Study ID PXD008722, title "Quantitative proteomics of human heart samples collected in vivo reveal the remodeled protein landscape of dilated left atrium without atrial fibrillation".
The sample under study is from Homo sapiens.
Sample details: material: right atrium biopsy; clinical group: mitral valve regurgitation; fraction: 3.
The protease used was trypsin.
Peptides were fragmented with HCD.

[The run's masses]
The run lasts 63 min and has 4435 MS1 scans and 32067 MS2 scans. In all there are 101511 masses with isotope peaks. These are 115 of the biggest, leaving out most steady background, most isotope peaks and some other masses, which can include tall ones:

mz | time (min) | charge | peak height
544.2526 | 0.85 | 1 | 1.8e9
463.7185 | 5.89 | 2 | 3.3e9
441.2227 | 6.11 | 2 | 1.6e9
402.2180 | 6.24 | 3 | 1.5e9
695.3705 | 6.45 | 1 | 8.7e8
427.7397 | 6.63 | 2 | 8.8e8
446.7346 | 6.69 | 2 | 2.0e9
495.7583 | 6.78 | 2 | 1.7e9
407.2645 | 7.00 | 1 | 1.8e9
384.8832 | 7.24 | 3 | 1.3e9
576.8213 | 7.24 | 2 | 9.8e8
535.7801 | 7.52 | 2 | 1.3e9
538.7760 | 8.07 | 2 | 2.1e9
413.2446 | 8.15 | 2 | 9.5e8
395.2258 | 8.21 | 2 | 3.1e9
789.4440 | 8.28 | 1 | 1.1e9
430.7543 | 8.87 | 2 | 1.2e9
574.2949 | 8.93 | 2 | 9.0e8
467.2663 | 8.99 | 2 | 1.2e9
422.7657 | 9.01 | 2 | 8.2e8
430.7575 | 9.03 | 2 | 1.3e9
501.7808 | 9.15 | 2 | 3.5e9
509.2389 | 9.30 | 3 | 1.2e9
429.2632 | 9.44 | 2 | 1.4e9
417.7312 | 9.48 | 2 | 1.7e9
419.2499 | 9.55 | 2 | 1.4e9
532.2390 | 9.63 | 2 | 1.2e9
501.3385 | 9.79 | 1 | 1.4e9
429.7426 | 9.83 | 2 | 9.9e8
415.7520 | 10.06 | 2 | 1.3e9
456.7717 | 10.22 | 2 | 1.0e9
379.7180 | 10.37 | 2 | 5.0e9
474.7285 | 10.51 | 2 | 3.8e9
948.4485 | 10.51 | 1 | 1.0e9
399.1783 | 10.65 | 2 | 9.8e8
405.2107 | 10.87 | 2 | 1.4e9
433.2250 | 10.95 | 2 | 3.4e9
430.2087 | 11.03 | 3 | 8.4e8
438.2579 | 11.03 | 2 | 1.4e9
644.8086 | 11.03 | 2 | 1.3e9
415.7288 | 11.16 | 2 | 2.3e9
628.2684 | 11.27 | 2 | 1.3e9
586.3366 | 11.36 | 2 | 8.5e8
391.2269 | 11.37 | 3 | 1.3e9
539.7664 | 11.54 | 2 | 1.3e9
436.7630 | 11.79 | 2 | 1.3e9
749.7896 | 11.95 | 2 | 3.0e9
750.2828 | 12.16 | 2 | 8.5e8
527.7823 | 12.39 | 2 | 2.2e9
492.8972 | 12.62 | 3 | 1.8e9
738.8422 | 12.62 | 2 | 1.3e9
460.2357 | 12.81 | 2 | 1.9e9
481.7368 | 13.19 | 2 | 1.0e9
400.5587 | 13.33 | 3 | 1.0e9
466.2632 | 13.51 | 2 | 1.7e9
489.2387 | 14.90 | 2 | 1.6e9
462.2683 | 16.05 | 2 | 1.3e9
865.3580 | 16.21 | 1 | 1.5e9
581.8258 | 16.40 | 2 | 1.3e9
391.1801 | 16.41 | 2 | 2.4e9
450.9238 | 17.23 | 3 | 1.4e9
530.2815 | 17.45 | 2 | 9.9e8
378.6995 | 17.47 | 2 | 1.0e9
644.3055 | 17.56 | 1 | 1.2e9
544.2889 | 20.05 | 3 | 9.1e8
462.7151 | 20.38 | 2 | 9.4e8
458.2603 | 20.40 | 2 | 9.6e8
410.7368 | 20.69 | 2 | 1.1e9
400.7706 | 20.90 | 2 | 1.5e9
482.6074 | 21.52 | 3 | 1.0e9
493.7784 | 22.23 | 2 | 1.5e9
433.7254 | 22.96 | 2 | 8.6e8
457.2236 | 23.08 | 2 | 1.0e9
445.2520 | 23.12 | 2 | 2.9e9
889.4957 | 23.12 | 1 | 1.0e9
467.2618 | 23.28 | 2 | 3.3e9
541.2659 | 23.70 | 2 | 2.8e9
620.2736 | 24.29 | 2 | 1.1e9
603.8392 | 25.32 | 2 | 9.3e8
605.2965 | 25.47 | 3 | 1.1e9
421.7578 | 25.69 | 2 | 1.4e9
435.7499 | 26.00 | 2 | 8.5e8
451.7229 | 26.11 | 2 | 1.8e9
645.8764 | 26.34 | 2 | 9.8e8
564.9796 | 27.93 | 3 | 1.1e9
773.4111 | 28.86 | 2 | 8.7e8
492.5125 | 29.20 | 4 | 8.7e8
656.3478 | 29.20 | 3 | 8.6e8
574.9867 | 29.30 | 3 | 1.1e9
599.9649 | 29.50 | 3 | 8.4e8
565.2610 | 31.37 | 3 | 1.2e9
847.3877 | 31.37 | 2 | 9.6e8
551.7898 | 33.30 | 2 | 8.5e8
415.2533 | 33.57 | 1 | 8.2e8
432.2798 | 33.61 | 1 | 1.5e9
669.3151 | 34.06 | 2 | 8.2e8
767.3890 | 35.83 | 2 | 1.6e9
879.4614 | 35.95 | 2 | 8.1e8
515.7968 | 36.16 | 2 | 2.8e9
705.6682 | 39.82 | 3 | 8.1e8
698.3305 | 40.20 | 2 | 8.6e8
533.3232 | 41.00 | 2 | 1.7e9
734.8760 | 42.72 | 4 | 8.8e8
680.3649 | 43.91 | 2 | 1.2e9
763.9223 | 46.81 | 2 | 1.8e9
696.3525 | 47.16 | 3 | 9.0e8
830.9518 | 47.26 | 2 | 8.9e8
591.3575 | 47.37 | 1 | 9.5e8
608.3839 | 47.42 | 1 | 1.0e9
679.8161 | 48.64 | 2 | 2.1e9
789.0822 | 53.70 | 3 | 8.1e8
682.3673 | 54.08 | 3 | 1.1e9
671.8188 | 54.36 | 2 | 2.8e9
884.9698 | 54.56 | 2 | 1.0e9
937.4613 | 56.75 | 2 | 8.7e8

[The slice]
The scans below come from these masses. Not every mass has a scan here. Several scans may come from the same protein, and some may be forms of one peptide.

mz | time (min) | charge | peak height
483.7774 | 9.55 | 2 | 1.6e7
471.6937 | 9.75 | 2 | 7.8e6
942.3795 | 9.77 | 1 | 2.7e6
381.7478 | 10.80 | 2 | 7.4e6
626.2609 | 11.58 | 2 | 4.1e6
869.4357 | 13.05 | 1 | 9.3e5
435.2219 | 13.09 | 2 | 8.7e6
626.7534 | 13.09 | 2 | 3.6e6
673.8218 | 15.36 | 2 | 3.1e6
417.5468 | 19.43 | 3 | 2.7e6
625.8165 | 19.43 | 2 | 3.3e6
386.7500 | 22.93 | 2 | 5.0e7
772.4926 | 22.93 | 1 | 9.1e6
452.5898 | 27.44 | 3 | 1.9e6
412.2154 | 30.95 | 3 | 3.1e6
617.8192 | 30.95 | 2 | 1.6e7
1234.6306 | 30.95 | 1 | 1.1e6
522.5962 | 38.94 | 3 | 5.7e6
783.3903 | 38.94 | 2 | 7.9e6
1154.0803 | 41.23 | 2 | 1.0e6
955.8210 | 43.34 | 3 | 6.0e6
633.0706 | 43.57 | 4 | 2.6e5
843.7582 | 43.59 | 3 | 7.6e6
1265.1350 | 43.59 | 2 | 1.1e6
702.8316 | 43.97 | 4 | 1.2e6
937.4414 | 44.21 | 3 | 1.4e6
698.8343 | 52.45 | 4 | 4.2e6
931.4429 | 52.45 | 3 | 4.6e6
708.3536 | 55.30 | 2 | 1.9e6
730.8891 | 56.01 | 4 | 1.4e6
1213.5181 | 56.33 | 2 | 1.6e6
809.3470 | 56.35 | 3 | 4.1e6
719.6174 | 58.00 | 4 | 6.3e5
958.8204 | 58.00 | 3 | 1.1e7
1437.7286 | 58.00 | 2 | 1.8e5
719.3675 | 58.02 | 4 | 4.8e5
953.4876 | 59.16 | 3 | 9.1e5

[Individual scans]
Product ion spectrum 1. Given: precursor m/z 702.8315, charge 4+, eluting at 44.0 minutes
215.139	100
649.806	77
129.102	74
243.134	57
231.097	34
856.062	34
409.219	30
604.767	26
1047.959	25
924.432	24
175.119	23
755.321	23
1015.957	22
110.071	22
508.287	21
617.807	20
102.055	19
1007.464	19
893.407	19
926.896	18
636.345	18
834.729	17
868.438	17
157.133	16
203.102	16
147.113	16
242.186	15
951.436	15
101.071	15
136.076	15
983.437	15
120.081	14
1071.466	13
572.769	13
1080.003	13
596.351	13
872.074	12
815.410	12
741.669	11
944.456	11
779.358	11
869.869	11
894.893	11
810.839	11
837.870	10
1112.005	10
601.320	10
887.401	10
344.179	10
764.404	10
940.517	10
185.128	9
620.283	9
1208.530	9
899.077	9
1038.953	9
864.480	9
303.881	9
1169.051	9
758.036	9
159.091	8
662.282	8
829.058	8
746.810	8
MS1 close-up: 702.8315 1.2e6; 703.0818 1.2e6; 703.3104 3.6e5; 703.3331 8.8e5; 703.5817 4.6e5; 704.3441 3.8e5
Sequence: LETELKELNTQWDHM(ox)C(cam)QQVYAR, 99%
Source protein: Dystrophin (DMD, P11532)
Identified fragments: a2+ 215.139, b2+ 243.134, int(ET) 231.097, y20+++ 856.062, y3+ 409.219, y9++ 604.767, y16++ 1047.959, y7+ 924.432, y1+ 175.119, y11++ 755.321, y16-CH4SO++ 1015.957, H immonium 110.071, y4+ 508.287, E immonium 102.055, y8-CH4SO+ 1007.464, y14++ 926.896, y5+ 636.345, int(ET-CO) 203.102, int(LK) 242.186, y15-CH4SO++ 951.436, Q immonium 101.071, Y immonium 136.076, y15++ 983.437, y8+ 1071.466, y9-CH4SO++ 572.769, y17-CH4SO++ 1080.003, y17+++ 741.669, y13++ 869.869, y14-CH4SO++ 894.893, y12-NH3++ 810.839, y13-CH4SO++ 837.870, y17++ 1112.005, b3+ 344.179, y6+ 764.404, y9+ 1208.530, y21+++ 899.077, y16-H2O++ 1038.953, W immonium 159.091, y10++ 662.282, y11-NH3++ 746.810

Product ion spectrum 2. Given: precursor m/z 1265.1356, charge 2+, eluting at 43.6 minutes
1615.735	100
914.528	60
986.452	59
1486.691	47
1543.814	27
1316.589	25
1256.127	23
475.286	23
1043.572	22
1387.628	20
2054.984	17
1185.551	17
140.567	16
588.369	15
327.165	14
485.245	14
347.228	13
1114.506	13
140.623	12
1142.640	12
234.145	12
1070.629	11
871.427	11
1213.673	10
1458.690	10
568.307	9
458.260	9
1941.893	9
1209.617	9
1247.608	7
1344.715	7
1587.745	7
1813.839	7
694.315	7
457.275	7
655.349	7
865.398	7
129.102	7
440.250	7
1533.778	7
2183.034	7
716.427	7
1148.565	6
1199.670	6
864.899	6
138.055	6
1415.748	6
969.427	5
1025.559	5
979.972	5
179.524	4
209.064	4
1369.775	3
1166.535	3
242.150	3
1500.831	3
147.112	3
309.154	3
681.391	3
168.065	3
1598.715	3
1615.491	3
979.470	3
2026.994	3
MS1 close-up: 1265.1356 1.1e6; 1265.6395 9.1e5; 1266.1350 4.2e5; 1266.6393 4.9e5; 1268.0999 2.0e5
Sequence: RQAEGLSEDGAAMAVEPTQIQLSK, 99%
Source protein: Dystrophin (DMD, P11532)
Identified fragments: b16+ 1615.735, y8+ 914.528, b9+ 986.452, b15+ 1486.691, y15+ 1543.814, b13+ 1316.589, precursor-H2O++ 1256.127, y4+ 475.286, y9+ 1043.572, b14+ 1387.628, b20+ 2054.984, b12+ 1185.551, y5+ 588.369, int(PTQ) 327.165, b4+ 485.245, y3+ 347.228, b11+ 1114.506, y10+ 1142.640, y2+ 234.145, b8+ 871.427, y11+ 1213.673, a15+ 1458.690, int(PTQIQ) 568.307, y4-NH3+ 458.260, b19+ 1941.893, y12+ 1344.715, a16+ 1587.745, b18+ 1813.839, b14++ 694.315, y4-H2O+ 457.275, b6+ 655.349, y1-H2O+ 129.102, int(PTQI) 440.250, b21+ 2183.034, y6+ 716.427, b22++ 1148.565, y13+ 1415.748, b9-NH3+ 969.427, y9-H2O+ 1025.559, int(QI) 242.150, y1+ 147.112, int(PTQ-H2O) 309.154, int(PTQIQL) 681.391, b16-NH3+ 1598.715, y20-H2O+ 2026.994

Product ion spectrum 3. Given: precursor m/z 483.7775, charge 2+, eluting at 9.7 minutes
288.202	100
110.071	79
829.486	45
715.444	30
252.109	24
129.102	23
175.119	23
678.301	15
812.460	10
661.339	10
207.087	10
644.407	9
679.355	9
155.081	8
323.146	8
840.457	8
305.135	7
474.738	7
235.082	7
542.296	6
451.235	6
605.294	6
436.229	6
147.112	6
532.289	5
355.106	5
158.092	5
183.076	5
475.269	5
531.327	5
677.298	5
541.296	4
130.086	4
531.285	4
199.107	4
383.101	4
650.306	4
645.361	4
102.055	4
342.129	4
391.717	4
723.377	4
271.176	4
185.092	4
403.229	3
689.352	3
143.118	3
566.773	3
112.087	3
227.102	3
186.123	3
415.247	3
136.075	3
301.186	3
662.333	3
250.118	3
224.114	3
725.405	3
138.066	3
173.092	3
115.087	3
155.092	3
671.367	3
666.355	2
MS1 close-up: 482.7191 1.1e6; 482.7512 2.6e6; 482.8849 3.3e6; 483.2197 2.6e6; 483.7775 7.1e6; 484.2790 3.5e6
Sequence: HNALKDLR, 99%
Source protein: Dystrophin (DMD, P11532)
Identified fragments: y2+ 288.202, H immonium 110.071, y7+ 829.486, y6+ 715.444, b2+ 252.109, y1+ 175.119, y7-NH3+ 812.460, b6-H2O+ 661.339, y5+ 644.407, b6+ 679.355, b3+ 323.146, b3-H2O+ 305.135, b2-NH3+ 235.082, b4+ 436.229, y1-NH3+ 158.092, y4+ 531.327, y2-NH3+ 271.176, y3+ 403.229, R-NH3 immonium 112.087, y7++ 415.247, a2+ 224.114

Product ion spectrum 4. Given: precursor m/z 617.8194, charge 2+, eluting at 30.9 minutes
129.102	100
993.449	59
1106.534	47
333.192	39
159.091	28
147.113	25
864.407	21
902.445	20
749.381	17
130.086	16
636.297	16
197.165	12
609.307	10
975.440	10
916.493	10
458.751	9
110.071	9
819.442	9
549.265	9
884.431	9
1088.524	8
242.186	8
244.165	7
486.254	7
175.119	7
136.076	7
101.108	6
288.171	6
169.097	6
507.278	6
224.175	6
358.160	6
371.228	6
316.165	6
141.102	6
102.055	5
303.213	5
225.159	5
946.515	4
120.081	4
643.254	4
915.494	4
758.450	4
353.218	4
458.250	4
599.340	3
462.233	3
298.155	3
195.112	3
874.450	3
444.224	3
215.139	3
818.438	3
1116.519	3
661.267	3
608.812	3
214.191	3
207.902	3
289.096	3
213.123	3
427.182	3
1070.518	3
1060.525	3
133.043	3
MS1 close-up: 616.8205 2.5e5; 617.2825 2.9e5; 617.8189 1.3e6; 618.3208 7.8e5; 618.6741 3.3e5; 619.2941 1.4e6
Sequence: KLEDLSSEWK, 99%
Source protein: Dystrophin (DMD, P11532)
Identified fragments: y1-H2O+ 129.102, y8+ 993.449, y9+ 1106.534, y2+ 333.192, W immonium 159.091, y1+ 147.113, y7+ 864.407, b8+ 902.445, y6+ 749.381, y1-NH3+ 130.086, y5+ 636.297, precursor-NH3++ 609.307, y8-H2O+ 975.440, y4+ 549.265, b8-H2O+ 884.431, b9+ 1088.524, b2+ 242.186, b4+ 486.254, a1+ 101.108, b2-H2O+ 224.175, int(LED) 358.160, b3+ 371.228, y2-NH3+ 316.165, E immonium 102.055, b2-NH3+ 225.159, b3-H2O+ 353.218, b5+ 599.340, y3+ 462.233, a8+ 874.450, y3-H2O+ 444.224, precursor-H2O++ 608.812, a2+ 214.191, b9-H2O+ 1070.518, a9+ 1060.525

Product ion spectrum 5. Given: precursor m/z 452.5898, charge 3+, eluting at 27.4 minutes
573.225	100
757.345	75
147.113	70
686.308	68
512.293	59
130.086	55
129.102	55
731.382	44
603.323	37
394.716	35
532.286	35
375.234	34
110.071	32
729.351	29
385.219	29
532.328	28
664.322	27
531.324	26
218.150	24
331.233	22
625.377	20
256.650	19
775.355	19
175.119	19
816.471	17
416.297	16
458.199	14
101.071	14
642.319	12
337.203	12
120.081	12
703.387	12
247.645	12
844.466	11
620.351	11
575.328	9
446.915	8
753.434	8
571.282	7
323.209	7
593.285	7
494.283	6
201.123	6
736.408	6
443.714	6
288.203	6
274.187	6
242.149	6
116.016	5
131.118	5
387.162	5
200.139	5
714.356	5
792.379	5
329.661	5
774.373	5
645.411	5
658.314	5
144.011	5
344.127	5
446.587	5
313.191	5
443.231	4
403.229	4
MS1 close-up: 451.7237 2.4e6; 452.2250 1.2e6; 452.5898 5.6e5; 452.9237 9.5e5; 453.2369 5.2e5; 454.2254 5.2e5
Sequence: RLN(deam)FAQIHTVR, 98%
Source protein: Dystrophin (DMD, P11532)
Identified fragments: y4+ 512.293, b6+ 731.382, b5+ 603.323, b4+ 532.286, y3+ 375.234, H immonium 110.071, b3+ 385.219, y5+ 625.377, y4++ 256.650, y1+ 175.119, a7+ 816.471, Q immonium 101.071, F immonium 120.081, a6+ 703.387, y4-H2O++ 247.645, b7+ 844.466, a5+ 575.328, precursor-NH3+++ 446.915, y6+ 753.434, y4-H2O+ 494.283, y6-NH3+ 736.408, y2+ 274.187, b6-NH3+ 714.356, precursor-H2O+++ 446.587, y5++ 313.191

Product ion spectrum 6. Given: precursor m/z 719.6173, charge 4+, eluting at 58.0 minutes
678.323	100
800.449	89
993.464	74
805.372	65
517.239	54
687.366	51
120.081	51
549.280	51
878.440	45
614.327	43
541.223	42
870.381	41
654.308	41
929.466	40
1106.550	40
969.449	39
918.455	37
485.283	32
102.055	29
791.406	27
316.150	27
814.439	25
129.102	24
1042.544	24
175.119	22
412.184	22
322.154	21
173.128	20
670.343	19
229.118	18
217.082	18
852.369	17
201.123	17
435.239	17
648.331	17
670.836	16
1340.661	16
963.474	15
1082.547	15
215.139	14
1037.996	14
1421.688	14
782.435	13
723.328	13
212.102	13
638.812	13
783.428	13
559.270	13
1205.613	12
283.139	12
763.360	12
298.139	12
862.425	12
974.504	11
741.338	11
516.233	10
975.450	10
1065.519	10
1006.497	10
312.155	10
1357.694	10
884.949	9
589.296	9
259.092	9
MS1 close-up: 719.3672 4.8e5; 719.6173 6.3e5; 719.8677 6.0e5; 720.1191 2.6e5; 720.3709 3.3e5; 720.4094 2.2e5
Sequence: LKTTENIPGGAEEISEVLDSLENLM(ox)R isolated at M+1, 99%
Source protein: Dystrophin (DMD, P11532)
Identified fragments: y5+ 678.323, b7+ 800.449, y8+ 993.464, b6+ 687.366, y4+ 549.280, y7+ 878.440, y5-CH4SO+ 614.327, int(PGGAEE) 541.223, y8-CH4SO+ 929.466, y9+ 1106.550, y4-CH4SO+ 485.283, E immonium 102.055, y6+ 791.406, int(SEV) 316.150, y7-CH4SO+ 814.439, y9-CH4SO+ 1042.544, y1+ 175.119, int(PGGAE) 412.184, y2+ 322.154, int(IS-CO) 173.128, b6-NH3+ 670.343, int(EV) 229.118, int(SE) 217.082, int(IS) 201.123, y3+ 435.239, b13++ 670.836, b13+ 1340.661, y19++ 1037.996, y12+ 1421.688, b7-H2O+ 782.435, int(PGG) 212.102, b7-NH3+ 783.428, y10+ 1205.613, int(PGGA) 283.139, int(SEV-H2O) 298.139, y8-H2O+ 975.450, y12-CH4SO+ 1357.694, b17++ 884.949, int(EE) 259.092

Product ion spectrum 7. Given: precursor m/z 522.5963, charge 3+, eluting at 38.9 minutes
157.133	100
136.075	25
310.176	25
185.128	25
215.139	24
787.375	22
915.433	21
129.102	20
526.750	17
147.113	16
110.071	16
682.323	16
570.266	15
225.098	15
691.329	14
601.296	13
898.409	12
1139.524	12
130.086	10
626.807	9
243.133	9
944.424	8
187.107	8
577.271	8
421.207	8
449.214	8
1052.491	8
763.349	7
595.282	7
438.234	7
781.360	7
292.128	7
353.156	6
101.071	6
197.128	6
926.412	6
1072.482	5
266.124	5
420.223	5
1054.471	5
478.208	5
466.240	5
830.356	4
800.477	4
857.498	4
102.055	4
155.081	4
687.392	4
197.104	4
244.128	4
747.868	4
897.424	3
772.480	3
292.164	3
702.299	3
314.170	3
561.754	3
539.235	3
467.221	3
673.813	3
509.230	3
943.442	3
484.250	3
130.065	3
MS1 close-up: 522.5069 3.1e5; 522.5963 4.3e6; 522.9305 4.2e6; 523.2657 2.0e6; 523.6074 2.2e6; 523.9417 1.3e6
Sequence: ALEISHQWYQYK, 99%
Source protein: Dystrophin (DMD, P11532)
Identified fragments: a2+ 157.133, Y immonium 136.075, y2+ 310.176, b2+ 185.128, int(LE-CO) 215.139, y5+ 787.375, y6+ 915.433, y1-H2O+ 129.102, y7++ 526.750, y1+ 147.113, H immonium 110.071, y10-H2O++ 682.323, y8++ 570.266, int(SH) 225.098, y10++ 691.329, y4+ 601.296, y6-NH3+ 898.409, y8+ 1139.524, y1-NH3+ 130.086, y9++ 626.807, int(LE) 243.133, y3-NH3+ 421.207, y7+ 1052.491, y3+ 438.234, int(YQ) 292.128, int(SHQ) 353.156, Q immonium 101.071, int(HQ) 266.124, y3-H2O+ 420.223, int(QWY) 478.208, int(ISHQ) 466.240, E immonium 102.055, int(SH-CO) 197.104, y11++ 747.868, y2-H2O+ 292.164, b3+ 314.170, y8-NH3++ 561.754, int(SHQW) 539.235, int(EISH) 467.221

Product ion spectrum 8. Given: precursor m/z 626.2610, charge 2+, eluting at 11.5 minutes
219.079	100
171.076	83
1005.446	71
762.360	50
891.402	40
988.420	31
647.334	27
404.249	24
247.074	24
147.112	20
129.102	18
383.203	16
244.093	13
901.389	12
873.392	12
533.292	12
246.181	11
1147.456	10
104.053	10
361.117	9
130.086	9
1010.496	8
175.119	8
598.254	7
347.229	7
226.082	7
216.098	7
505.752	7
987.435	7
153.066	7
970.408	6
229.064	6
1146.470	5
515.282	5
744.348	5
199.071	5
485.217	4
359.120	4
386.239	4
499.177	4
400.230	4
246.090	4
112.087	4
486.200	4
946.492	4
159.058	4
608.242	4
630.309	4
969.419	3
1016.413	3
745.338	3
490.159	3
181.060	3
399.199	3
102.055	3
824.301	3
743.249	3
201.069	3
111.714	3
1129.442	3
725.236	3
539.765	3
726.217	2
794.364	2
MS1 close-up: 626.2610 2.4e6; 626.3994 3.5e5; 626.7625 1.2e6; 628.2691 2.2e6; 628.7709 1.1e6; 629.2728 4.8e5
Sequence: DMNEDNEGTVK, 99%
Source protein: Dystrophin (DMD, P11532)
Identified fragments: a2+ 219.079, y9+ 1005.446, y7+ 762.360, y8+ 891.402, y9-NH3+ 988.420, y6+ 647.334, y4+ 404.249, b2+ 247.074, y1+ 147.112, y1-H2O+ 129.102, int(NE) 244.093, y8-H2O+ 873.392, y5+ 533.292, y2+ 246.181, M immonium 104.053, b3+ 361.117, y1-NH3+ 130.086, y3+ 347.229, int(NE-H2O) 226.082, int(NE-CO) 216.098, y9-H2O+ 987.435, b2-H2O+ 229.064, y5-H2O+ 515.282, y7-H2O+ 744.348, int(NED) 359.120, y4-H2O+ 386.239, int(MN) 246.090, y6-NH3+ 630.309, y7-NH3+ 745.338, b4+ 490.159, E immonium 102.055

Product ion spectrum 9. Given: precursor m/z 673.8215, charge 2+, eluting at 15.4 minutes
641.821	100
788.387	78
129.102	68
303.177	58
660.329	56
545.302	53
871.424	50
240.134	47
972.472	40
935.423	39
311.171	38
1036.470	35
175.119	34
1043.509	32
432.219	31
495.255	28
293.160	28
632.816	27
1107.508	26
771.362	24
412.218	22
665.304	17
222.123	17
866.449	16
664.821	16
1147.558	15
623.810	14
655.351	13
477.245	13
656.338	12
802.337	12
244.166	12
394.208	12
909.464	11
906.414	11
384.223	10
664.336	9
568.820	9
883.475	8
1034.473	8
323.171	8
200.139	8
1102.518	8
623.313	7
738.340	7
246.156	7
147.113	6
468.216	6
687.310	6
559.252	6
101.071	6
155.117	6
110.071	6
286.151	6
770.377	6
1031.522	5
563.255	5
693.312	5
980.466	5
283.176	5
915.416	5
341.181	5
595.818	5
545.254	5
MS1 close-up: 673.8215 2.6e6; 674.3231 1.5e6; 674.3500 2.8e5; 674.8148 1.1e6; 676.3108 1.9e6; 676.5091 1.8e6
Sequence: (pyro)-QKATM(ox)QDLEQR, 99%
Source protein: Dystrophin (DMD, P11532)
Identified fragments: precursor-CH4SO++ 641.821, y6+ 788.387, y2+ 303.177, y5+ 660.329, y4+ 545.302, y7-CH4SO+ 871.424, b2+ 240.134, y8-CH4SO+ 972.472, y7+ 935.423, b3+ 311.171, y8+ 1036.470, y1+ 175.119, y9-CH4SO+ 1043.509, y3+ 432.219, b5-CH4SO+ 495.255, b3-H2O+ 293.160, y9+ 1107.508, y6-NH3+ 771.362, b4+ 412.218, precursor-NH3++ 665.304, b2-H2O+ 222.123, precursor-H2O++ 664.821, b7+ 802.337, b4-H2O+ 394.208, a4+ 384.223, int(KA) 200.139, b6-CH4SO+ 623.313, b7-CH4SO+ 738.340, y7++ 468.216, b6+ 687.310, b5+ 559.252, Q immonium 101.071, y2-NH3+ 286.151, y6-H2O+ 770.377, b9-CH4SO+ 980.466, a3+ 283.176, b8+ 915.416, y9-H2O++ 545.254

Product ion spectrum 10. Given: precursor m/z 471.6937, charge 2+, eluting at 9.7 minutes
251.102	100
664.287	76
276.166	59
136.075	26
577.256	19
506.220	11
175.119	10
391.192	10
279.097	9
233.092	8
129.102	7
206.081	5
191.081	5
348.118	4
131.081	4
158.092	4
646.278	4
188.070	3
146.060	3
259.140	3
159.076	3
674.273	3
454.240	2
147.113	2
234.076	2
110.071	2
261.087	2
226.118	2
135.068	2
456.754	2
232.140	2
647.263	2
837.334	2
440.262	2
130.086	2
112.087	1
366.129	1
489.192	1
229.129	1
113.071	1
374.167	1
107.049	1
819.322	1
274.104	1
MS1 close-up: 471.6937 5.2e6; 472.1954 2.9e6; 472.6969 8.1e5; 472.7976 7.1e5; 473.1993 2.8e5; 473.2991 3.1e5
Sequence: DYSADDTR, 99%
Source protein: Dystrophin (DMD, P11532)
Identified fragments: a2+ 251.102, y6+ 664.287, y2+ 276.166, Y immonium 136.075, y5+ 577.256, y4+ 506.220, y1+ 175.119, y3+ 391.192, b2+ 279.097, b3-H2O+ 348.118, int(SA-CO) 131.081, y1-NH3+ 158.092, y6-H2O+ 646.278, y2-NH3+ 259.140, int(SA) 159.076, b2-H2O+ 261.087, y6-NH3+ 647.263, R-NH3 immonium 112.087, b3+ 366.129, y4-NH3+ 489.192, y3-NH3+ 374.167, int(SAD) 274.104

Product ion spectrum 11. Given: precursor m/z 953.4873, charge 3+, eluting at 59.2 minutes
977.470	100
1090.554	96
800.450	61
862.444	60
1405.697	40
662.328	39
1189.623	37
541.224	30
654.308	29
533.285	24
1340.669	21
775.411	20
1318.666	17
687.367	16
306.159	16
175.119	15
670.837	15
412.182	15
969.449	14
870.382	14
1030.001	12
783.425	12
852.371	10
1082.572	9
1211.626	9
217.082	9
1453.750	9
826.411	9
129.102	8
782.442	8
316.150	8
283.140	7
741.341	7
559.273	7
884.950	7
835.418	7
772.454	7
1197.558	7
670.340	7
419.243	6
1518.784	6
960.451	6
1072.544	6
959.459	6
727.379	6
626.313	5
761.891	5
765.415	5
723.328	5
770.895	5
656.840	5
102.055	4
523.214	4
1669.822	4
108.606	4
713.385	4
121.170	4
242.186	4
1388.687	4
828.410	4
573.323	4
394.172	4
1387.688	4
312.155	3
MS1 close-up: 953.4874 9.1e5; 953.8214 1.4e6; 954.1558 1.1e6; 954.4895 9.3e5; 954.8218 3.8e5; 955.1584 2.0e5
Sequence: LKTTENIPGGAEEISEVLDSLENLMR, 99%
Source protein: Dystrophin (DMD, P11532)
Identified fragments: y8+ 977.470, y9+ 1090.554, b7+ 800.450, y7+ 862.444, y12+ 1405.697, y5+ 662.328, y10+ 1189.623, int(PGGAEE) 541.224, y4+ 533.285, b13+ 1340.669, y6+ 775.411, y11+ 1318.666, b6+ 687.367, y2+ 306.159, y1+ 175.119, b13++ 670.837, int(PGGAE) 412.182, y19++ 1030.001, b7-NH3+ 783.425, b12+ 1211.626, int(SE) 217.082, b14+ 1453.750, b16-H2O++ 826.411, b7-H2O+ 782.442, int(SEV) 316.150, int(PGGA) 283.140, b17++ 884.950, b16++ 835.418, a7+ 772.454, b6-NH3+ 670.340, y3+ 419.243, y13+ 1518.784, y8-NH3+ 960.451, y9-H2O+ 1072.544, y8-H2O+ 959.459, b14++ 727.379, b15-H2O++ 761.891, b15++ 770.895, E immonium 102.055, b16+ 1669.822, b2+ 242.186, y12-H2O+ M+1 1388.687, b5+ 573.323, y12-H2O+ 1387.688

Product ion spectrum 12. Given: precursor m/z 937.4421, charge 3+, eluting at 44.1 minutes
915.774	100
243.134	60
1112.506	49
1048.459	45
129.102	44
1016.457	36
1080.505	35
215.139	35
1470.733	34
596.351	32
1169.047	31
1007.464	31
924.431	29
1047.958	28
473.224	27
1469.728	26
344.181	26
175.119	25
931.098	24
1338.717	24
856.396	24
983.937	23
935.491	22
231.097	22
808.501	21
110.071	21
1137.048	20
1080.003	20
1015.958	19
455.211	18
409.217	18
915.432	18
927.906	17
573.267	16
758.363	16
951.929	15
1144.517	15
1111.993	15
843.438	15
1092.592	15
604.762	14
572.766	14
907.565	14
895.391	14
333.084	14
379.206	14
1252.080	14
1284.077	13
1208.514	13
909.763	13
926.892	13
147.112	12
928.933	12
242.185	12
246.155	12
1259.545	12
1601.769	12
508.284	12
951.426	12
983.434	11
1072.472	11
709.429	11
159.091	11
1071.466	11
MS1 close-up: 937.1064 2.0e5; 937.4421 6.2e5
Sequence: LETELKELNTQWDHM(ox)C(cam)QQVYAR isolated at M+2, 98%
Source protein: Dystrophin (DMD, P11532)
Identified fragments: precursor-CH4SO+++ M+1 915.774, b2+ 243.134, y16++ M+1 1048.459, y16-CH4SO++ M+1 1016.457, y17-CH4SO++ M+1 1080.505, a2+ 215.139, y8-CH4SO+ 1007.464, y7+ 924.431, y16++ 1047.958, b4+ 473.224, b3+ 344.181, y1+ 175.119, precursor-NH3+++ 931.098, y15++ M+1 983.937, H immonium 110.071, y17-CH4SO++ 1080.003, y16-CH4SO++ 1015.958, b4-H2O+ 455.211, y3+ 409.217, precursor-CH4SO+++ 915.432, y9-CH4SO++ M+1 573.267, y17++ 1111.993, b7+ 843.438, y9++ 604.762, y9-CH4SO++ 572.766, y9+ 1208.514, y14++ 926.892, y2+ 246.155, y10-CH4SO+ 1259.545, y4+ 508.284, y15++ 983.434, y8+ M+1 1072.472, W immonium 159.091, y8+ 1071.466

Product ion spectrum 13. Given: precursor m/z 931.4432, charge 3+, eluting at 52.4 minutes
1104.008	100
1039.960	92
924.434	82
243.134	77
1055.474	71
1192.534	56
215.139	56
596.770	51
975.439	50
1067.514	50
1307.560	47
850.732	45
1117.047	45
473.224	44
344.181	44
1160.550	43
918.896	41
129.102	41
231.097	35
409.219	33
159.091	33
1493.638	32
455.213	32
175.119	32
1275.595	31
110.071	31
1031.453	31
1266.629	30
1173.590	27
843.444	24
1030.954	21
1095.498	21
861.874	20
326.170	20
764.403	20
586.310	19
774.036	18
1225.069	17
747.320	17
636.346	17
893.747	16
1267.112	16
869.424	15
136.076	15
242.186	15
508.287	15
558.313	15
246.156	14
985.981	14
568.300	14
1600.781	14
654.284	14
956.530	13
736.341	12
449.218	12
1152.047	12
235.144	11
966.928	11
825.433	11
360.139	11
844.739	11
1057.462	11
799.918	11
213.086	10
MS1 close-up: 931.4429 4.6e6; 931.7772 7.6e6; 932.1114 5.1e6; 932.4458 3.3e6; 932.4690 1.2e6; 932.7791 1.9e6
Compared with scan 1, the neutral mass is about 15.99 Da lighter. Shared peaks include scan 1's b2+, b3+, y1+, y3+, y4+, y5+, y6+ and y7+. Moved by the same mass, divided by the ion's charge: that scan's y8+ to 1055.474, y9+ to 1192.534, y9++ to 596.770, y10++ to 654.284, y11++ to 747.320.
Sequence: LETELKELNTQWDHMC(cam)QQVYAR, 99%
Source protein: Dystrophin (DMD, P11532)
Identified fragments: y17++ 1104.008, y16++ 1039.960, y7+ 924.434, b2+ 243.134, y8+ 1055.474, y9+ 1192.534, a2+ 215.139, y9++ 596.770, y15++ 975.439, y10+ 1307.560, y20+++ 850.732, b4+ 473.224, b3+ 344.181, y18++ 1160.550, y14++ 918.896, int(ET) 231.097, y3+ 409.219, W immonium 159.091, y11+ 1493.638, b4-H2O+ 455.213, y1+ 175.119, y20++ 1275.595, H immonium 110.071, y16-NH3++ 1031.453, b7+ 843.444, y16-H2O++ 1030.954, y17-NH3++ 1095.498, y13++ 861.874, b3-H2O+ 326.170, y6+ 764.403, b5+ 586.310, y19++ 1225.069, y11++ 747.320, y5+ 636.346, y21+++ 893.747, b14++ 869.424, Y immonium 136.076, int(LK) 242.186, y4+ 508.287, a5+ 558.313, y2+ 246.156, b5-H2O+ 568.300, b13+ 1600.781, y10++ 654.284, b8+ 956.530, y15-NH3++ 966.928, b7-H2O+ 825.433, int(ETE) 360.139, int(ET-H2O) 213.086

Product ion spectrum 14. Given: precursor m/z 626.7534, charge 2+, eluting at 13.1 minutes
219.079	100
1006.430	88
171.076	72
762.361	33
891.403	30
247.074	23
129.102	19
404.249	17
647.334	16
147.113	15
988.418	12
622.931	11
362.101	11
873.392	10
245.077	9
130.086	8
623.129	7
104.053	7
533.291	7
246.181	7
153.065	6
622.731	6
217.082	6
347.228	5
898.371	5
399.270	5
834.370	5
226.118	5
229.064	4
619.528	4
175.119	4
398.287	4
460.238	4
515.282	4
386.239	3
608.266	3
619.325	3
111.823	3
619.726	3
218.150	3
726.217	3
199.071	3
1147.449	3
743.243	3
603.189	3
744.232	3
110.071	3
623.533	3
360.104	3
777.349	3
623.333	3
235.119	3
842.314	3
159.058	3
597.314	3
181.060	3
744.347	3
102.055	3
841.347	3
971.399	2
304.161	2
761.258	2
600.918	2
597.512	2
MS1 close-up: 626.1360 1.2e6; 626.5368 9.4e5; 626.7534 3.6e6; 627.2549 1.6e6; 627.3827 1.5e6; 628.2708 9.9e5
Compared with scan 8, the neutral mass is about 0.98 Da heavier. The peaks in common include scan 8's y1+, y2+, y3+, y4+, y5+, y6+, y7+ and y8+. Moved by the same mass: scan 8's b3+ to 362.101, y9+ to 1006.430.
Sequence: DMN(deam)EDNEGTVK, 99%
Source protein: Dystrophin (DMD, P11532)
Identified fragments: a2+ 219.079, y9+ 1006.430, y7+ 762.361, y8+ 891.403, b2+ 247.074, y1-H2O+ 129.102, y4+ 404.249, y6+ 647.334, y1+ 147.113, y9-H2O+ 988.418, b3+ 362.101, y8-H2O+ 873.392, int(N(deam)E) 245.077, y1-NH3+ 130.086, M immonium 104.053, y5+ 533.291, y2+ 246.181, int(N(deam)E-CO) 217.082, y3+ 347.228, b2-H2O+ 229.064, y5-H2O+ 515.282, y4-H2O+ 386.239, int(N(deam)ED) 360.104, y7-H2O+ 744.347, E immonium 102.055

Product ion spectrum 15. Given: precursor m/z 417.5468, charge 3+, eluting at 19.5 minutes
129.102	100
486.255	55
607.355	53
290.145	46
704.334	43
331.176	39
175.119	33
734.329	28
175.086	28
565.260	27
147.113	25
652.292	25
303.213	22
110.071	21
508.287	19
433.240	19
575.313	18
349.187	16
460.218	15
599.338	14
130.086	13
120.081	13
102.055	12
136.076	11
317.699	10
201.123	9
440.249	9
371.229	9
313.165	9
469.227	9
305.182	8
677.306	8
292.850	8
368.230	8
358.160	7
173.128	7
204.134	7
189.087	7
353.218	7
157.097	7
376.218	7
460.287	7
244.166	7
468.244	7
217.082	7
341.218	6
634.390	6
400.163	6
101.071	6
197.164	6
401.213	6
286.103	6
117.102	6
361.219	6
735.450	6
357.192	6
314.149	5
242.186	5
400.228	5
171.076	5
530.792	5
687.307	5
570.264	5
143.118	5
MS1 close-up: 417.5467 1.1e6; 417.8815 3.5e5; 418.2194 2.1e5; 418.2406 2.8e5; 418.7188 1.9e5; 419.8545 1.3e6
Against scan 4, this peptide measures about 15.99 Da heavier. The peaks in common include that scan's b2+, b3+, b4+, b5+ and y1+. Moved by the same mass: that scan's y2+ to 349.187, y4+ to 565.260, y5+ to 652.292.
Sequence: KLEDLSSEW(ox)K, 90%
Source protein: Dystrophin (DMD, P11532)
Identified fragments: y1-H2O+ 129.102, b4+ 486.255, y2-H2O+ 331.176, y4+ 565.260, y1+ 147.113, y5+ 652.292, y2+ 349.187, y3-H2O+ 460.218, b5+ 599.338, y1-NH3+ 130.086, E immonium 102.055, b3+ 371.229, b4-NH3+ 469.227, int(LED) 358.160, b3-H2O+ 353.218, b4-H2O+ 468.244, b2+ 242.186

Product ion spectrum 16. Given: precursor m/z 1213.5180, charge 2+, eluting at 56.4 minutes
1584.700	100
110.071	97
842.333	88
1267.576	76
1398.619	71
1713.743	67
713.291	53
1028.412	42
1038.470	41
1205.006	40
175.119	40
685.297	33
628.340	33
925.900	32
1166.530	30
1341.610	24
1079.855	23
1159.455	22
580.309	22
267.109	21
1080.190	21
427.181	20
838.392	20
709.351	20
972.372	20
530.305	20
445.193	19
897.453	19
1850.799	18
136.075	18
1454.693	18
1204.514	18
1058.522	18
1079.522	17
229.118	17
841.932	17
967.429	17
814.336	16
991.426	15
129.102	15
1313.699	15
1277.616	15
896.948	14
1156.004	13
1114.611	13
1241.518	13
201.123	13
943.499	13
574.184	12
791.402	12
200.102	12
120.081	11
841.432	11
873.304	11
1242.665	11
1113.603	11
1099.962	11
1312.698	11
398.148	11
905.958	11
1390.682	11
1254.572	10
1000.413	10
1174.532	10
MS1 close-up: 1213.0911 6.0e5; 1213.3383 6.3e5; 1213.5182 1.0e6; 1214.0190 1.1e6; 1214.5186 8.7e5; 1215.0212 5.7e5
Sequence: DLSEMHEWMTQAEEEYLER, 99%
Source protein: Dystrophin (DMD, P11532)
Identified fragments: y12+ 1584.700, H immonium 110.071, b7+ 842.333, y10+ 1267.576, y11+ 1398.619, y13+ 1713.743, b6+ 713.291, b8+ 1028.412, y8+ 1038.470, precursor-NH3++ 1205.006, y1+ 175.119, a6+ 685.297, y14++ 925.900, y9+ 1166.530, b9+ 1159.455, y4+ 580.309, int(HE) 267.109, b4-H2O+ 427.181, y6+ 838.392, y5+ 709.351, b4+ 445.193, y14+ 1850.799, Y immonium 136.075, precursor-H2O++ 1204.514, b2+ 229.118, y7+ 967.429, a7+ 814.336, y15++ 991.426, y18++ 1156.004, a2+ 201.123, int(QA) 200.102, int(EMH) 398.148, a8+ 1000.413

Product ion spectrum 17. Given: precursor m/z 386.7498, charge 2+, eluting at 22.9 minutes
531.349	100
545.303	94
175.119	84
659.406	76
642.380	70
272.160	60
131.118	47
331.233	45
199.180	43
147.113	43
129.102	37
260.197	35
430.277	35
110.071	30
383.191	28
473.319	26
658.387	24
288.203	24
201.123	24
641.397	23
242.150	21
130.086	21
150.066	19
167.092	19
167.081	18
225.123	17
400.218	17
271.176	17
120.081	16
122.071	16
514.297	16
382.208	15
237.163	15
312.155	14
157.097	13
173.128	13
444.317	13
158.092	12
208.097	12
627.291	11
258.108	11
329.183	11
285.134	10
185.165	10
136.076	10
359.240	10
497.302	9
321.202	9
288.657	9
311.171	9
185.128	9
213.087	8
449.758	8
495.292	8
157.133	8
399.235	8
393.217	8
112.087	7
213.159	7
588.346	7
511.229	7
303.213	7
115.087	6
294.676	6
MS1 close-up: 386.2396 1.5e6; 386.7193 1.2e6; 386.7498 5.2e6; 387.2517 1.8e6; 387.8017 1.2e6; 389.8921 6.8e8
Sequence: IQSIALK, 98%
Source protein: Dystrophin (DMD, P11532)
Identified fragments: y5+ 531.349, y6+ 659.406, y6-NH3+ 642.380, int(SIA) 272.160, y3+ 331.233, y1+ 147.113, y1-H2O+ 129.102, y2+ 260.197, y6-H2O+ 641.397, b2+ 242.150, y1-NH3+ 130.086, b2-NH3+ 225.123, int(QSIA) 400.218, b3-NH3+ 312.155, y4+ 444.317, b3+ 329.183, y6-H2O++ 321.202, b3-H2O+ 311.171, b5-H2O+ 495.292

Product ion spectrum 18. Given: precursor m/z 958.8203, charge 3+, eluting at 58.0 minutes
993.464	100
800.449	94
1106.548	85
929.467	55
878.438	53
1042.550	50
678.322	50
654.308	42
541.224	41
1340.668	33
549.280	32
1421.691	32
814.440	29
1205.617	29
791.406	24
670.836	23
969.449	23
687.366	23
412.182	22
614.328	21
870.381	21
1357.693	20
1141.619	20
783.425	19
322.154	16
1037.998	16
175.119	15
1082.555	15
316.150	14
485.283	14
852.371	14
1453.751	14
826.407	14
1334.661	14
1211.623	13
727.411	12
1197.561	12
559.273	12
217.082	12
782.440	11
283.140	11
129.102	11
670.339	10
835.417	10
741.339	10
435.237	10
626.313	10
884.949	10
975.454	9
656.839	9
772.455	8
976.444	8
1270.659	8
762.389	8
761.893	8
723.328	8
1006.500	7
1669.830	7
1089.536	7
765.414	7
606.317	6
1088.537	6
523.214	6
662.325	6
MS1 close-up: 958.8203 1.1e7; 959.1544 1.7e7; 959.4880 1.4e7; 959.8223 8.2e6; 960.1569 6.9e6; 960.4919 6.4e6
Relative to scan 11, this peptide measures about 16.00 Da heavier. The peaks in common include that scan's b12+, b13+, b13++, b14+, b16+, b16++, b17++ and y1+. Moved by the same mass: that scan's y2+ to 322.154, y3+ to 435.237, y4+ to 549.280, y5+ to 678.322, y6+ to 791.406.
Sequence: LKTTENIPGGAEEISEVLDSLENLM(ox)R, 99%
Source protein: Dystrophin (DMD, P11532)
Identified fragments: y8+ 993.464, b7+ 800.449, y9+ 1106.548, y8-CH4SO+ 929.467, y7+ 878.438, y9-CH4SO+ 1042.550, y5+ 678.322, int(PGGAEE) 541.224, b13+ 1340.668, y4+ 549.280, y12+ 1421.691, y7-CH4SO+ 814.440, y10+ 1205.617, y6+ 791.406, b13++ 670.836, b6+ 687.366, int(PGGAE) 412.182, y5-CH4SO+ 614.328, y12-CH4SO+ 1357.693, y10-CH4SO+ 1141.619, b7-NH3+ 783.425, y2+ 322.154, y19++ 1037.998, y1+ 175.119, int(SEV) 316.150, y4-CH4SO+ 485.283, b14+ 1453.751, b16-H2O++ 826.407, y11+ 1334.661, b12+ 1211.623, y6-CH4SO+ 727.411, int(SE) 217.082, b7-H2O+ 782.440, int(PGGA) 283.140, b6-NH3+ 670.339, b16++ 835.417, y3+ 435.237, b17++ 884.949, y8-H2O+ 975.454, a7+ 772.455, y8-NH3+ 976.444, y11-CH4SO+ 1270.659, b15-H2O++ M+1 762.389, b15-H2O++ 761.893, b16+ 1669.830, y9-H2O+ M+1 1089.536, b12++ 606.317, y9-H2O+ 1088.537, b13-NH3++ 662.325

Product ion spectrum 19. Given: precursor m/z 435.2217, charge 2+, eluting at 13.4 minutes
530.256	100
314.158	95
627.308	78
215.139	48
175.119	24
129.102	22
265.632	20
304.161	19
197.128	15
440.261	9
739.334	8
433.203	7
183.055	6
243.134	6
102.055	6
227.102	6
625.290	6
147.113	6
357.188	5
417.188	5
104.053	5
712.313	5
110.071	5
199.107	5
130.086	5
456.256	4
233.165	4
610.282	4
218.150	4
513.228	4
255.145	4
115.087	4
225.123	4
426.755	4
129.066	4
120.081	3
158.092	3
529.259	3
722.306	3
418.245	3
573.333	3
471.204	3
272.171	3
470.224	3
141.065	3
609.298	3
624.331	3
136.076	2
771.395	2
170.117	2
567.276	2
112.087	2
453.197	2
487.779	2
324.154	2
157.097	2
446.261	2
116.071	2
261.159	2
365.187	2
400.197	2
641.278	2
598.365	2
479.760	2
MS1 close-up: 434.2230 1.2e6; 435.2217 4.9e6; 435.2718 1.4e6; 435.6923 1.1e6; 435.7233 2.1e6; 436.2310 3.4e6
Sequence: ELPPEER, 99%
Source protein: Dystrophin (DMD, P11532)
Identified fragments: y4+ 530.256, y5++ 314.158, y5+ 627.308, a2+ 215.139, y1+ 175.119, y4++ 265.632, y2+ 304.161, y3+ 433.203, b2+ 243.134, a1+ 102.055, int(PE) 227.102, int(PE-CO) 199.107, y5-NH3+ 610.282, y4-NH3+ 513.228, b2-H2O+ 225.123, y1-NH3+ 158.092, y5-H2O+ 609.298, R-NH3 immonium 112.087, int(PPEE) 453.197, int(PPE) 324.154

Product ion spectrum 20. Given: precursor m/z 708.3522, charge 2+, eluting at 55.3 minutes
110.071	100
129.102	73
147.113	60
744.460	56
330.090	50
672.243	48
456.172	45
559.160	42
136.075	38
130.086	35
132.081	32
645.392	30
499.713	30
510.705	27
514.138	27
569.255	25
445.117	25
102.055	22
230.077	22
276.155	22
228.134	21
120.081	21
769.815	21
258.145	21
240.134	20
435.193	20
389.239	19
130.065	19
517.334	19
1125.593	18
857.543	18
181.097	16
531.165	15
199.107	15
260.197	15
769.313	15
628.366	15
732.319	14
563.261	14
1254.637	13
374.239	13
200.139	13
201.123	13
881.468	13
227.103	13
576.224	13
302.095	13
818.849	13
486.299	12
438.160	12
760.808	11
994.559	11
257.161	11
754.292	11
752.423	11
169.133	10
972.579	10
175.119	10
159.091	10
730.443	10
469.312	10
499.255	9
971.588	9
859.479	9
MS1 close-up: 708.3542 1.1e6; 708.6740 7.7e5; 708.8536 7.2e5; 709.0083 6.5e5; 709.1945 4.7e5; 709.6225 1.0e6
Sequence: C(pyrocam)WDNLVQKLEK, 75% or something unlisted, 25%
Source protein: Dystrophin (DMD, P11532), if the peptide is right
Identified fragments: y1-H2O+ 129.102, y1+ 147.113, y6+ 744.460, b2+ 330.090, b5+ 672.243, b4+ 559.160, y1-NH3+ 130.086, y5+ 645.392, b3+ 445.117, E immonium 102.055, y2+ 276.155, y2-H2O+ 258.145, y3+ 389.239, y4+ 517.334, y7+ 857.543, a4+ 531.165, y5-NH3+ 628.366, a2+ 302.095, y8++ 486.299, b6-NH3+ 754.292, W immonium 159.091, int(LVQK) 469.312, y8+ 971.588

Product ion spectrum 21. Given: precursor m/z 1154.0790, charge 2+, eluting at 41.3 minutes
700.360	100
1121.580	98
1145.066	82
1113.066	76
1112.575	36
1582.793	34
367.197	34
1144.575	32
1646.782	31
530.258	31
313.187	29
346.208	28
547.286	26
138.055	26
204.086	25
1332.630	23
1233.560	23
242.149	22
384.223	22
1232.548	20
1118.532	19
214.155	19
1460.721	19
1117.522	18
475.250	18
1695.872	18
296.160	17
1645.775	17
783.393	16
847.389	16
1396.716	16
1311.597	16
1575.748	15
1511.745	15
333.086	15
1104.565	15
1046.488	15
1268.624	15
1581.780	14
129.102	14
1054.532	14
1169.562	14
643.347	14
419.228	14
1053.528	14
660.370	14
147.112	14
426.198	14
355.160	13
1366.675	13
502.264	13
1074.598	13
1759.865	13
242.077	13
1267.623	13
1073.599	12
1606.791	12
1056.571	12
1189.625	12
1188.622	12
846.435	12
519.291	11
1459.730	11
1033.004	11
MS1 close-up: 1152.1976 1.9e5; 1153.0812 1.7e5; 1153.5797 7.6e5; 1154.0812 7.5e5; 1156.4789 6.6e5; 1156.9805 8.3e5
Sequence: QLAAYIADKVDAAQM(ox)PQEAQK isolated at M+2, 99%
Source protein: Dystrophin (DMD, P11532)
Identified fragments: y6+ 700.360, y15-CH4SO+ M+1 1582.793, b4-NH3+ 367.197, y15+ M+1 1646.782, b5-NH3+ 530.258, b3+ 313.187, y3+ 346.208, b5+ 547.286, y11+ M+1 1233.560, b2+ 242.149, b4+ 384.223, y11+ 1232.548, y10+ M+1 1118.532, a2+ 214.155, y13+ M+1 1460.721, y10+ 1117.522, y4+ 475.250, b3-NH3+ 296.160, y15+ 1645.775, y7-CH4SO+ 783.393, y7+ 847.389, y9+ 1046.488, y12-CH4SO+ M+1 1268.624, y15-CH4SO+ 1581.780, y1-H2O+ 129.102, y10-CH4SO+ M+1 1054.532, b6-NH3+ 643.347, int(LAAY) 419.228, y10-CH4SO+ 1053.528, b6+ 660.370, y1+ 147.112, int(PQEA) 426.198, int(PQE) 355.160, b10+ M+1 1074.598, y12-CH4SO+ 1267.623, b10+ 1073.599, b10-NH3+ 1056.571, b11+ M+1 1189.625, b11+ 1188.622, b8+ 846.435, a5+ 519.291, y13+ 1459.730

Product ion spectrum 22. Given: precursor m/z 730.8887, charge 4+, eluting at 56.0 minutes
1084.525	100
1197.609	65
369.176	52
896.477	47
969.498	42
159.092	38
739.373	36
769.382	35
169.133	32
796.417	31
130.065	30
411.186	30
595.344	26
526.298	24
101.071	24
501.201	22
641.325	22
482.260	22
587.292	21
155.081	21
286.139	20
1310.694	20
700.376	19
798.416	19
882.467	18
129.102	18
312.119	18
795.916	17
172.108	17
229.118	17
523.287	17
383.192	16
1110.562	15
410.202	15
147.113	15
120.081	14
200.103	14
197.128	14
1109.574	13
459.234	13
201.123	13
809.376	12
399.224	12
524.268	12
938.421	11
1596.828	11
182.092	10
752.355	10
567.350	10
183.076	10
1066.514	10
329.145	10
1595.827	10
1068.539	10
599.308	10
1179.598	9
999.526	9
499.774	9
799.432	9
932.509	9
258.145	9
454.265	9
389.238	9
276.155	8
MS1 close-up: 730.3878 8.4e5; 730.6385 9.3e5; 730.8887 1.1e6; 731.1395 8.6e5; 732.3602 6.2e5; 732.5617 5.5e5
Sequence: QAEVIKGSWQPVGDLLIDSLQDHLEK isolated at M+2, 99%
Source protein: Dystrophin (DMD, P11532)
Identified fragments: y9+ 1084.525, y10+ 1197.609, int(PVGD) 369.176, y16++ 896.477, y8+ 969.498, W immonium 159.092, b14-H2O++ 739.373, y6+ 769.382, int(PV-CO) 169.133, b8-NH3+ 796.417, b4-NH3+ 411.186, int(PVGDLL) 595.344, y4+ 526.298, a1+ 101.071, y5+ 641.325, int(PVGDL) 482.260, int(GDL) 286.139, y11+ 1310.694, y14++ 798.416, y7+ 882.467, y1-H2O+ 129.102, b3-NH3+ 312.119, b15-H2O++ 795.916, a2+ 172.108, int(EV) 229.118, b5-H2O+ 523.287, b10-NH3+ 1110.562, b4-H2O+ 410.202, y1+ 147.113, b2+ 200.103, int(PV) 197.128, b10-H2O+ 1109.574, int(KGSW) 459.234, int(SL) 201.123, int(GDLL) 399.224, b5-NH3+ 524.268, y14+ M+1 1596.828, b2-H2O+ 182.092, y6-NH3+ 752.355, b2-NH3+ 183.076, y9-H2O+ 1066.514, b3+ 329.145, y14+ 1595.827, y10++ 599.308, y10-H2O+ 1179.598, b9+ 999.526, y2-H2O+ 258.145, y3+ 389.238, y2+ 276.155

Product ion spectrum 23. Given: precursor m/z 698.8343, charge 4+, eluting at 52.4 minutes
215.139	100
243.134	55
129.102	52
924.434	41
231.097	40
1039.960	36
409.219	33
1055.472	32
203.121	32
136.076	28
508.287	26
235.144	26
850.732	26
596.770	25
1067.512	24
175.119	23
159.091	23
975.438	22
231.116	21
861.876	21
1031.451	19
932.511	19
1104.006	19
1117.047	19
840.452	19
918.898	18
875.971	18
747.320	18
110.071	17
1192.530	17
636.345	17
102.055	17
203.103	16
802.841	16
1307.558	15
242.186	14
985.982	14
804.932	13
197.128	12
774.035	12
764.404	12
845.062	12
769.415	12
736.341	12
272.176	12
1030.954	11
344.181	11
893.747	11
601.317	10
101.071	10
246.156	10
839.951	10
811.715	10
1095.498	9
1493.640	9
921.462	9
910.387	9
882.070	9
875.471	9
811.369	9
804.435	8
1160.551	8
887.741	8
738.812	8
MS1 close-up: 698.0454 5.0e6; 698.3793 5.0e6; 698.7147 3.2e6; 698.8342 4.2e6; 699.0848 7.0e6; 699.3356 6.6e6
Same neutral mass as scan 13, at another charge and at about the same time. Shared peaks include scan 13's y13++, y14++, y15++, y16++, y17++, y18++, y20+++ and y21+++.
Sequence: LETELKELNTQWDHMC(cam)QQVYAR, 99%
Source protein: Dystrophin (DMD, P11532)
Identified fragments: a2+ 215.139, b2+ 243.134, y7+ 924.434, int(ET) 231.097, y16++ 1039.960, y3+ 409.219, y8+ 1055.472, Y immonium 136.076, y4+ 508.287, y20+++ 850.732, y9++ 596.770, y1+ 175.119, W immonium 159.091, y15++ 975.438, y13++ 861.876, y16-NH3++ 1031.451, y17++ 1104.006, y14++ 918.898, y11++ 747.320, H immonium 110.071, y9+ 1192.530, y5+ 636.345, E immonium 102.055, int(ET-CO) 203.103, y12-NH3++ 802.841, y10+ 1307.558, int(LK) 242.186, y18+++ 774.035, y6+ 764.404, y17+++ 736.341, y16-H2O++ 1030.954, b3+ 344.181, y21+++ 893.747, Q immonium 101.071, y2+ 246.156, y17-NH3++ 1095.498, y11+ 1493.640, y14-NH3++ 910.387, y18++ 1160.551, y11-NH3++ 738.812

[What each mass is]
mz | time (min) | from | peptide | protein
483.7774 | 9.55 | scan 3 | HNALKDLR | DMD
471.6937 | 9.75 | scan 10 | DYSADDTR | DMD
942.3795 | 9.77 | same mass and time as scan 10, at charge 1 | DYSADDTR | DMD
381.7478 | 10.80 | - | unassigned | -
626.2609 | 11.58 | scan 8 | DMNEDNEGTVK | DMD
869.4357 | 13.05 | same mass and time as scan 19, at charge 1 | ELPPEER | DMD
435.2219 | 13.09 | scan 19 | ELPPEER | DMD
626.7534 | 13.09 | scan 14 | DMN(deam)EDNEGTVK | DMD
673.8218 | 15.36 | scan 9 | (pyro)-QKATM(ox)QDLEQR | DMD
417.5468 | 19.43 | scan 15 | KLEDLSSEW(ox)K | DMD
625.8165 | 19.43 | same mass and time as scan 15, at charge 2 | KLEDLSSEW(ox)K | DMD
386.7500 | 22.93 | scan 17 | IQSIALK | DMD
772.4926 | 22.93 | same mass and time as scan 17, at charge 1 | IQSIALK | DMD
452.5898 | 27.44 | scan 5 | RLN(deam)FAQIHTVR | DMD
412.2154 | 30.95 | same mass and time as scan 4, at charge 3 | KLEDLSSEWK | DMD
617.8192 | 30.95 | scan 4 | KLEDLSSEWK | DMD
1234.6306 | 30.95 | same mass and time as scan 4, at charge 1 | KLEDLSSEWK | DMD
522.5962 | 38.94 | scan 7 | ALEISHQWYQYK | DMD
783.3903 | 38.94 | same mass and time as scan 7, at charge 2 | ALEISHQWYQYK | DMD
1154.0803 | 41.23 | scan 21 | QLAAYIADKVDAAQM(ox)PQEAQK isolated at M+2 | DMD
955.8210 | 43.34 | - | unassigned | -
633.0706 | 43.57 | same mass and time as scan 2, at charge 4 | RQAEGLSEDGAAMAVEPTQIQLSK | DMD
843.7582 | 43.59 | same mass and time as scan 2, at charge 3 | RQAEGLSEDGAAMAVEPTQIQLSK | DMD
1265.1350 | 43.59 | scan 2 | RQAEGLSEDGAAMAVEPTQIQLSK | DMD
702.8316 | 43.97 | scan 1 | LETELKELNTQWDHM(ox)C(cam)QQVYAR | DMD
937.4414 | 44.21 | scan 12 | LETELKELNTQWDHM(ox)C(cam)QQVYAR isolated at M+2 | DMD
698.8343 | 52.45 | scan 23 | LETELKELNTQWDHMC(cam)QQVYAR | DMD
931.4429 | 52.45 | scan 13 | LETELKELNTQWDHMC(cam)QQVYAR | DMD
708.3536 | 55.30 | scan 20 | C(pyrocam)WDNLVQKLEK (uncertain) | DMD, if the peptide is right
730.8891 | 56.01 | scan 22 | QAEVIKGSWQPVGDLLIDSLQDHLEK isolated at M+2 | DMD
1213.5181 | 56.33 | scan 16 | DLSEMHEWMTQAEEEYLER | DMD
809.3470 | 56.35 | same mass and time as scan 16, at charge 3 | DLSEMHEWMTQAEEEYLER | DMD
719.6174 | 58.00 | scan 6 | LKTTENIPGGAEEISEVLDSLENLM(ox)R isolated at M+1 | DMD
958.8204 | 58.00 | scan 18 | LKTTENIPGGAEEISEVLDSLENLM(ox)R | DMD
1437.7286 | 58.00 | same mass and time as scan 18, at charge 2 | LKTTENIPGGAEEISEVLDSLENLM(ox)R | DMD
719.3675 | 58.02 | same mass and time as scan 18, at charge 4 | LKTTENIPGGAEEISEVLDSLENLM(ox)R | DMD
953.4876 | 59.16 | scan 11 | LKTTENIPGGAEEISEVLDSLENLMR | DMD

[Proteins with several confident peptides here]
- Scans 1, 2, 3, 4, 5, 6, 7, 8, 9, 10, 11, 12, 13, 14, 15, 16, 17, 18, 19, 21, 22 and 23: 15 peptides of Dystrophin (DMD, P11532). These scans cover residues 892-898, 1127-1148, 1165-1183, 1289-1314, 1392-1412, 1815-1825, 1858-1865, 1872-1883, 1931-1954, 1968-1978, 2402-2411, 2513-2523, 2650-2657, 2890-2896 and 2952-2977 of its 3685 residues. Scan 20 may belong here too.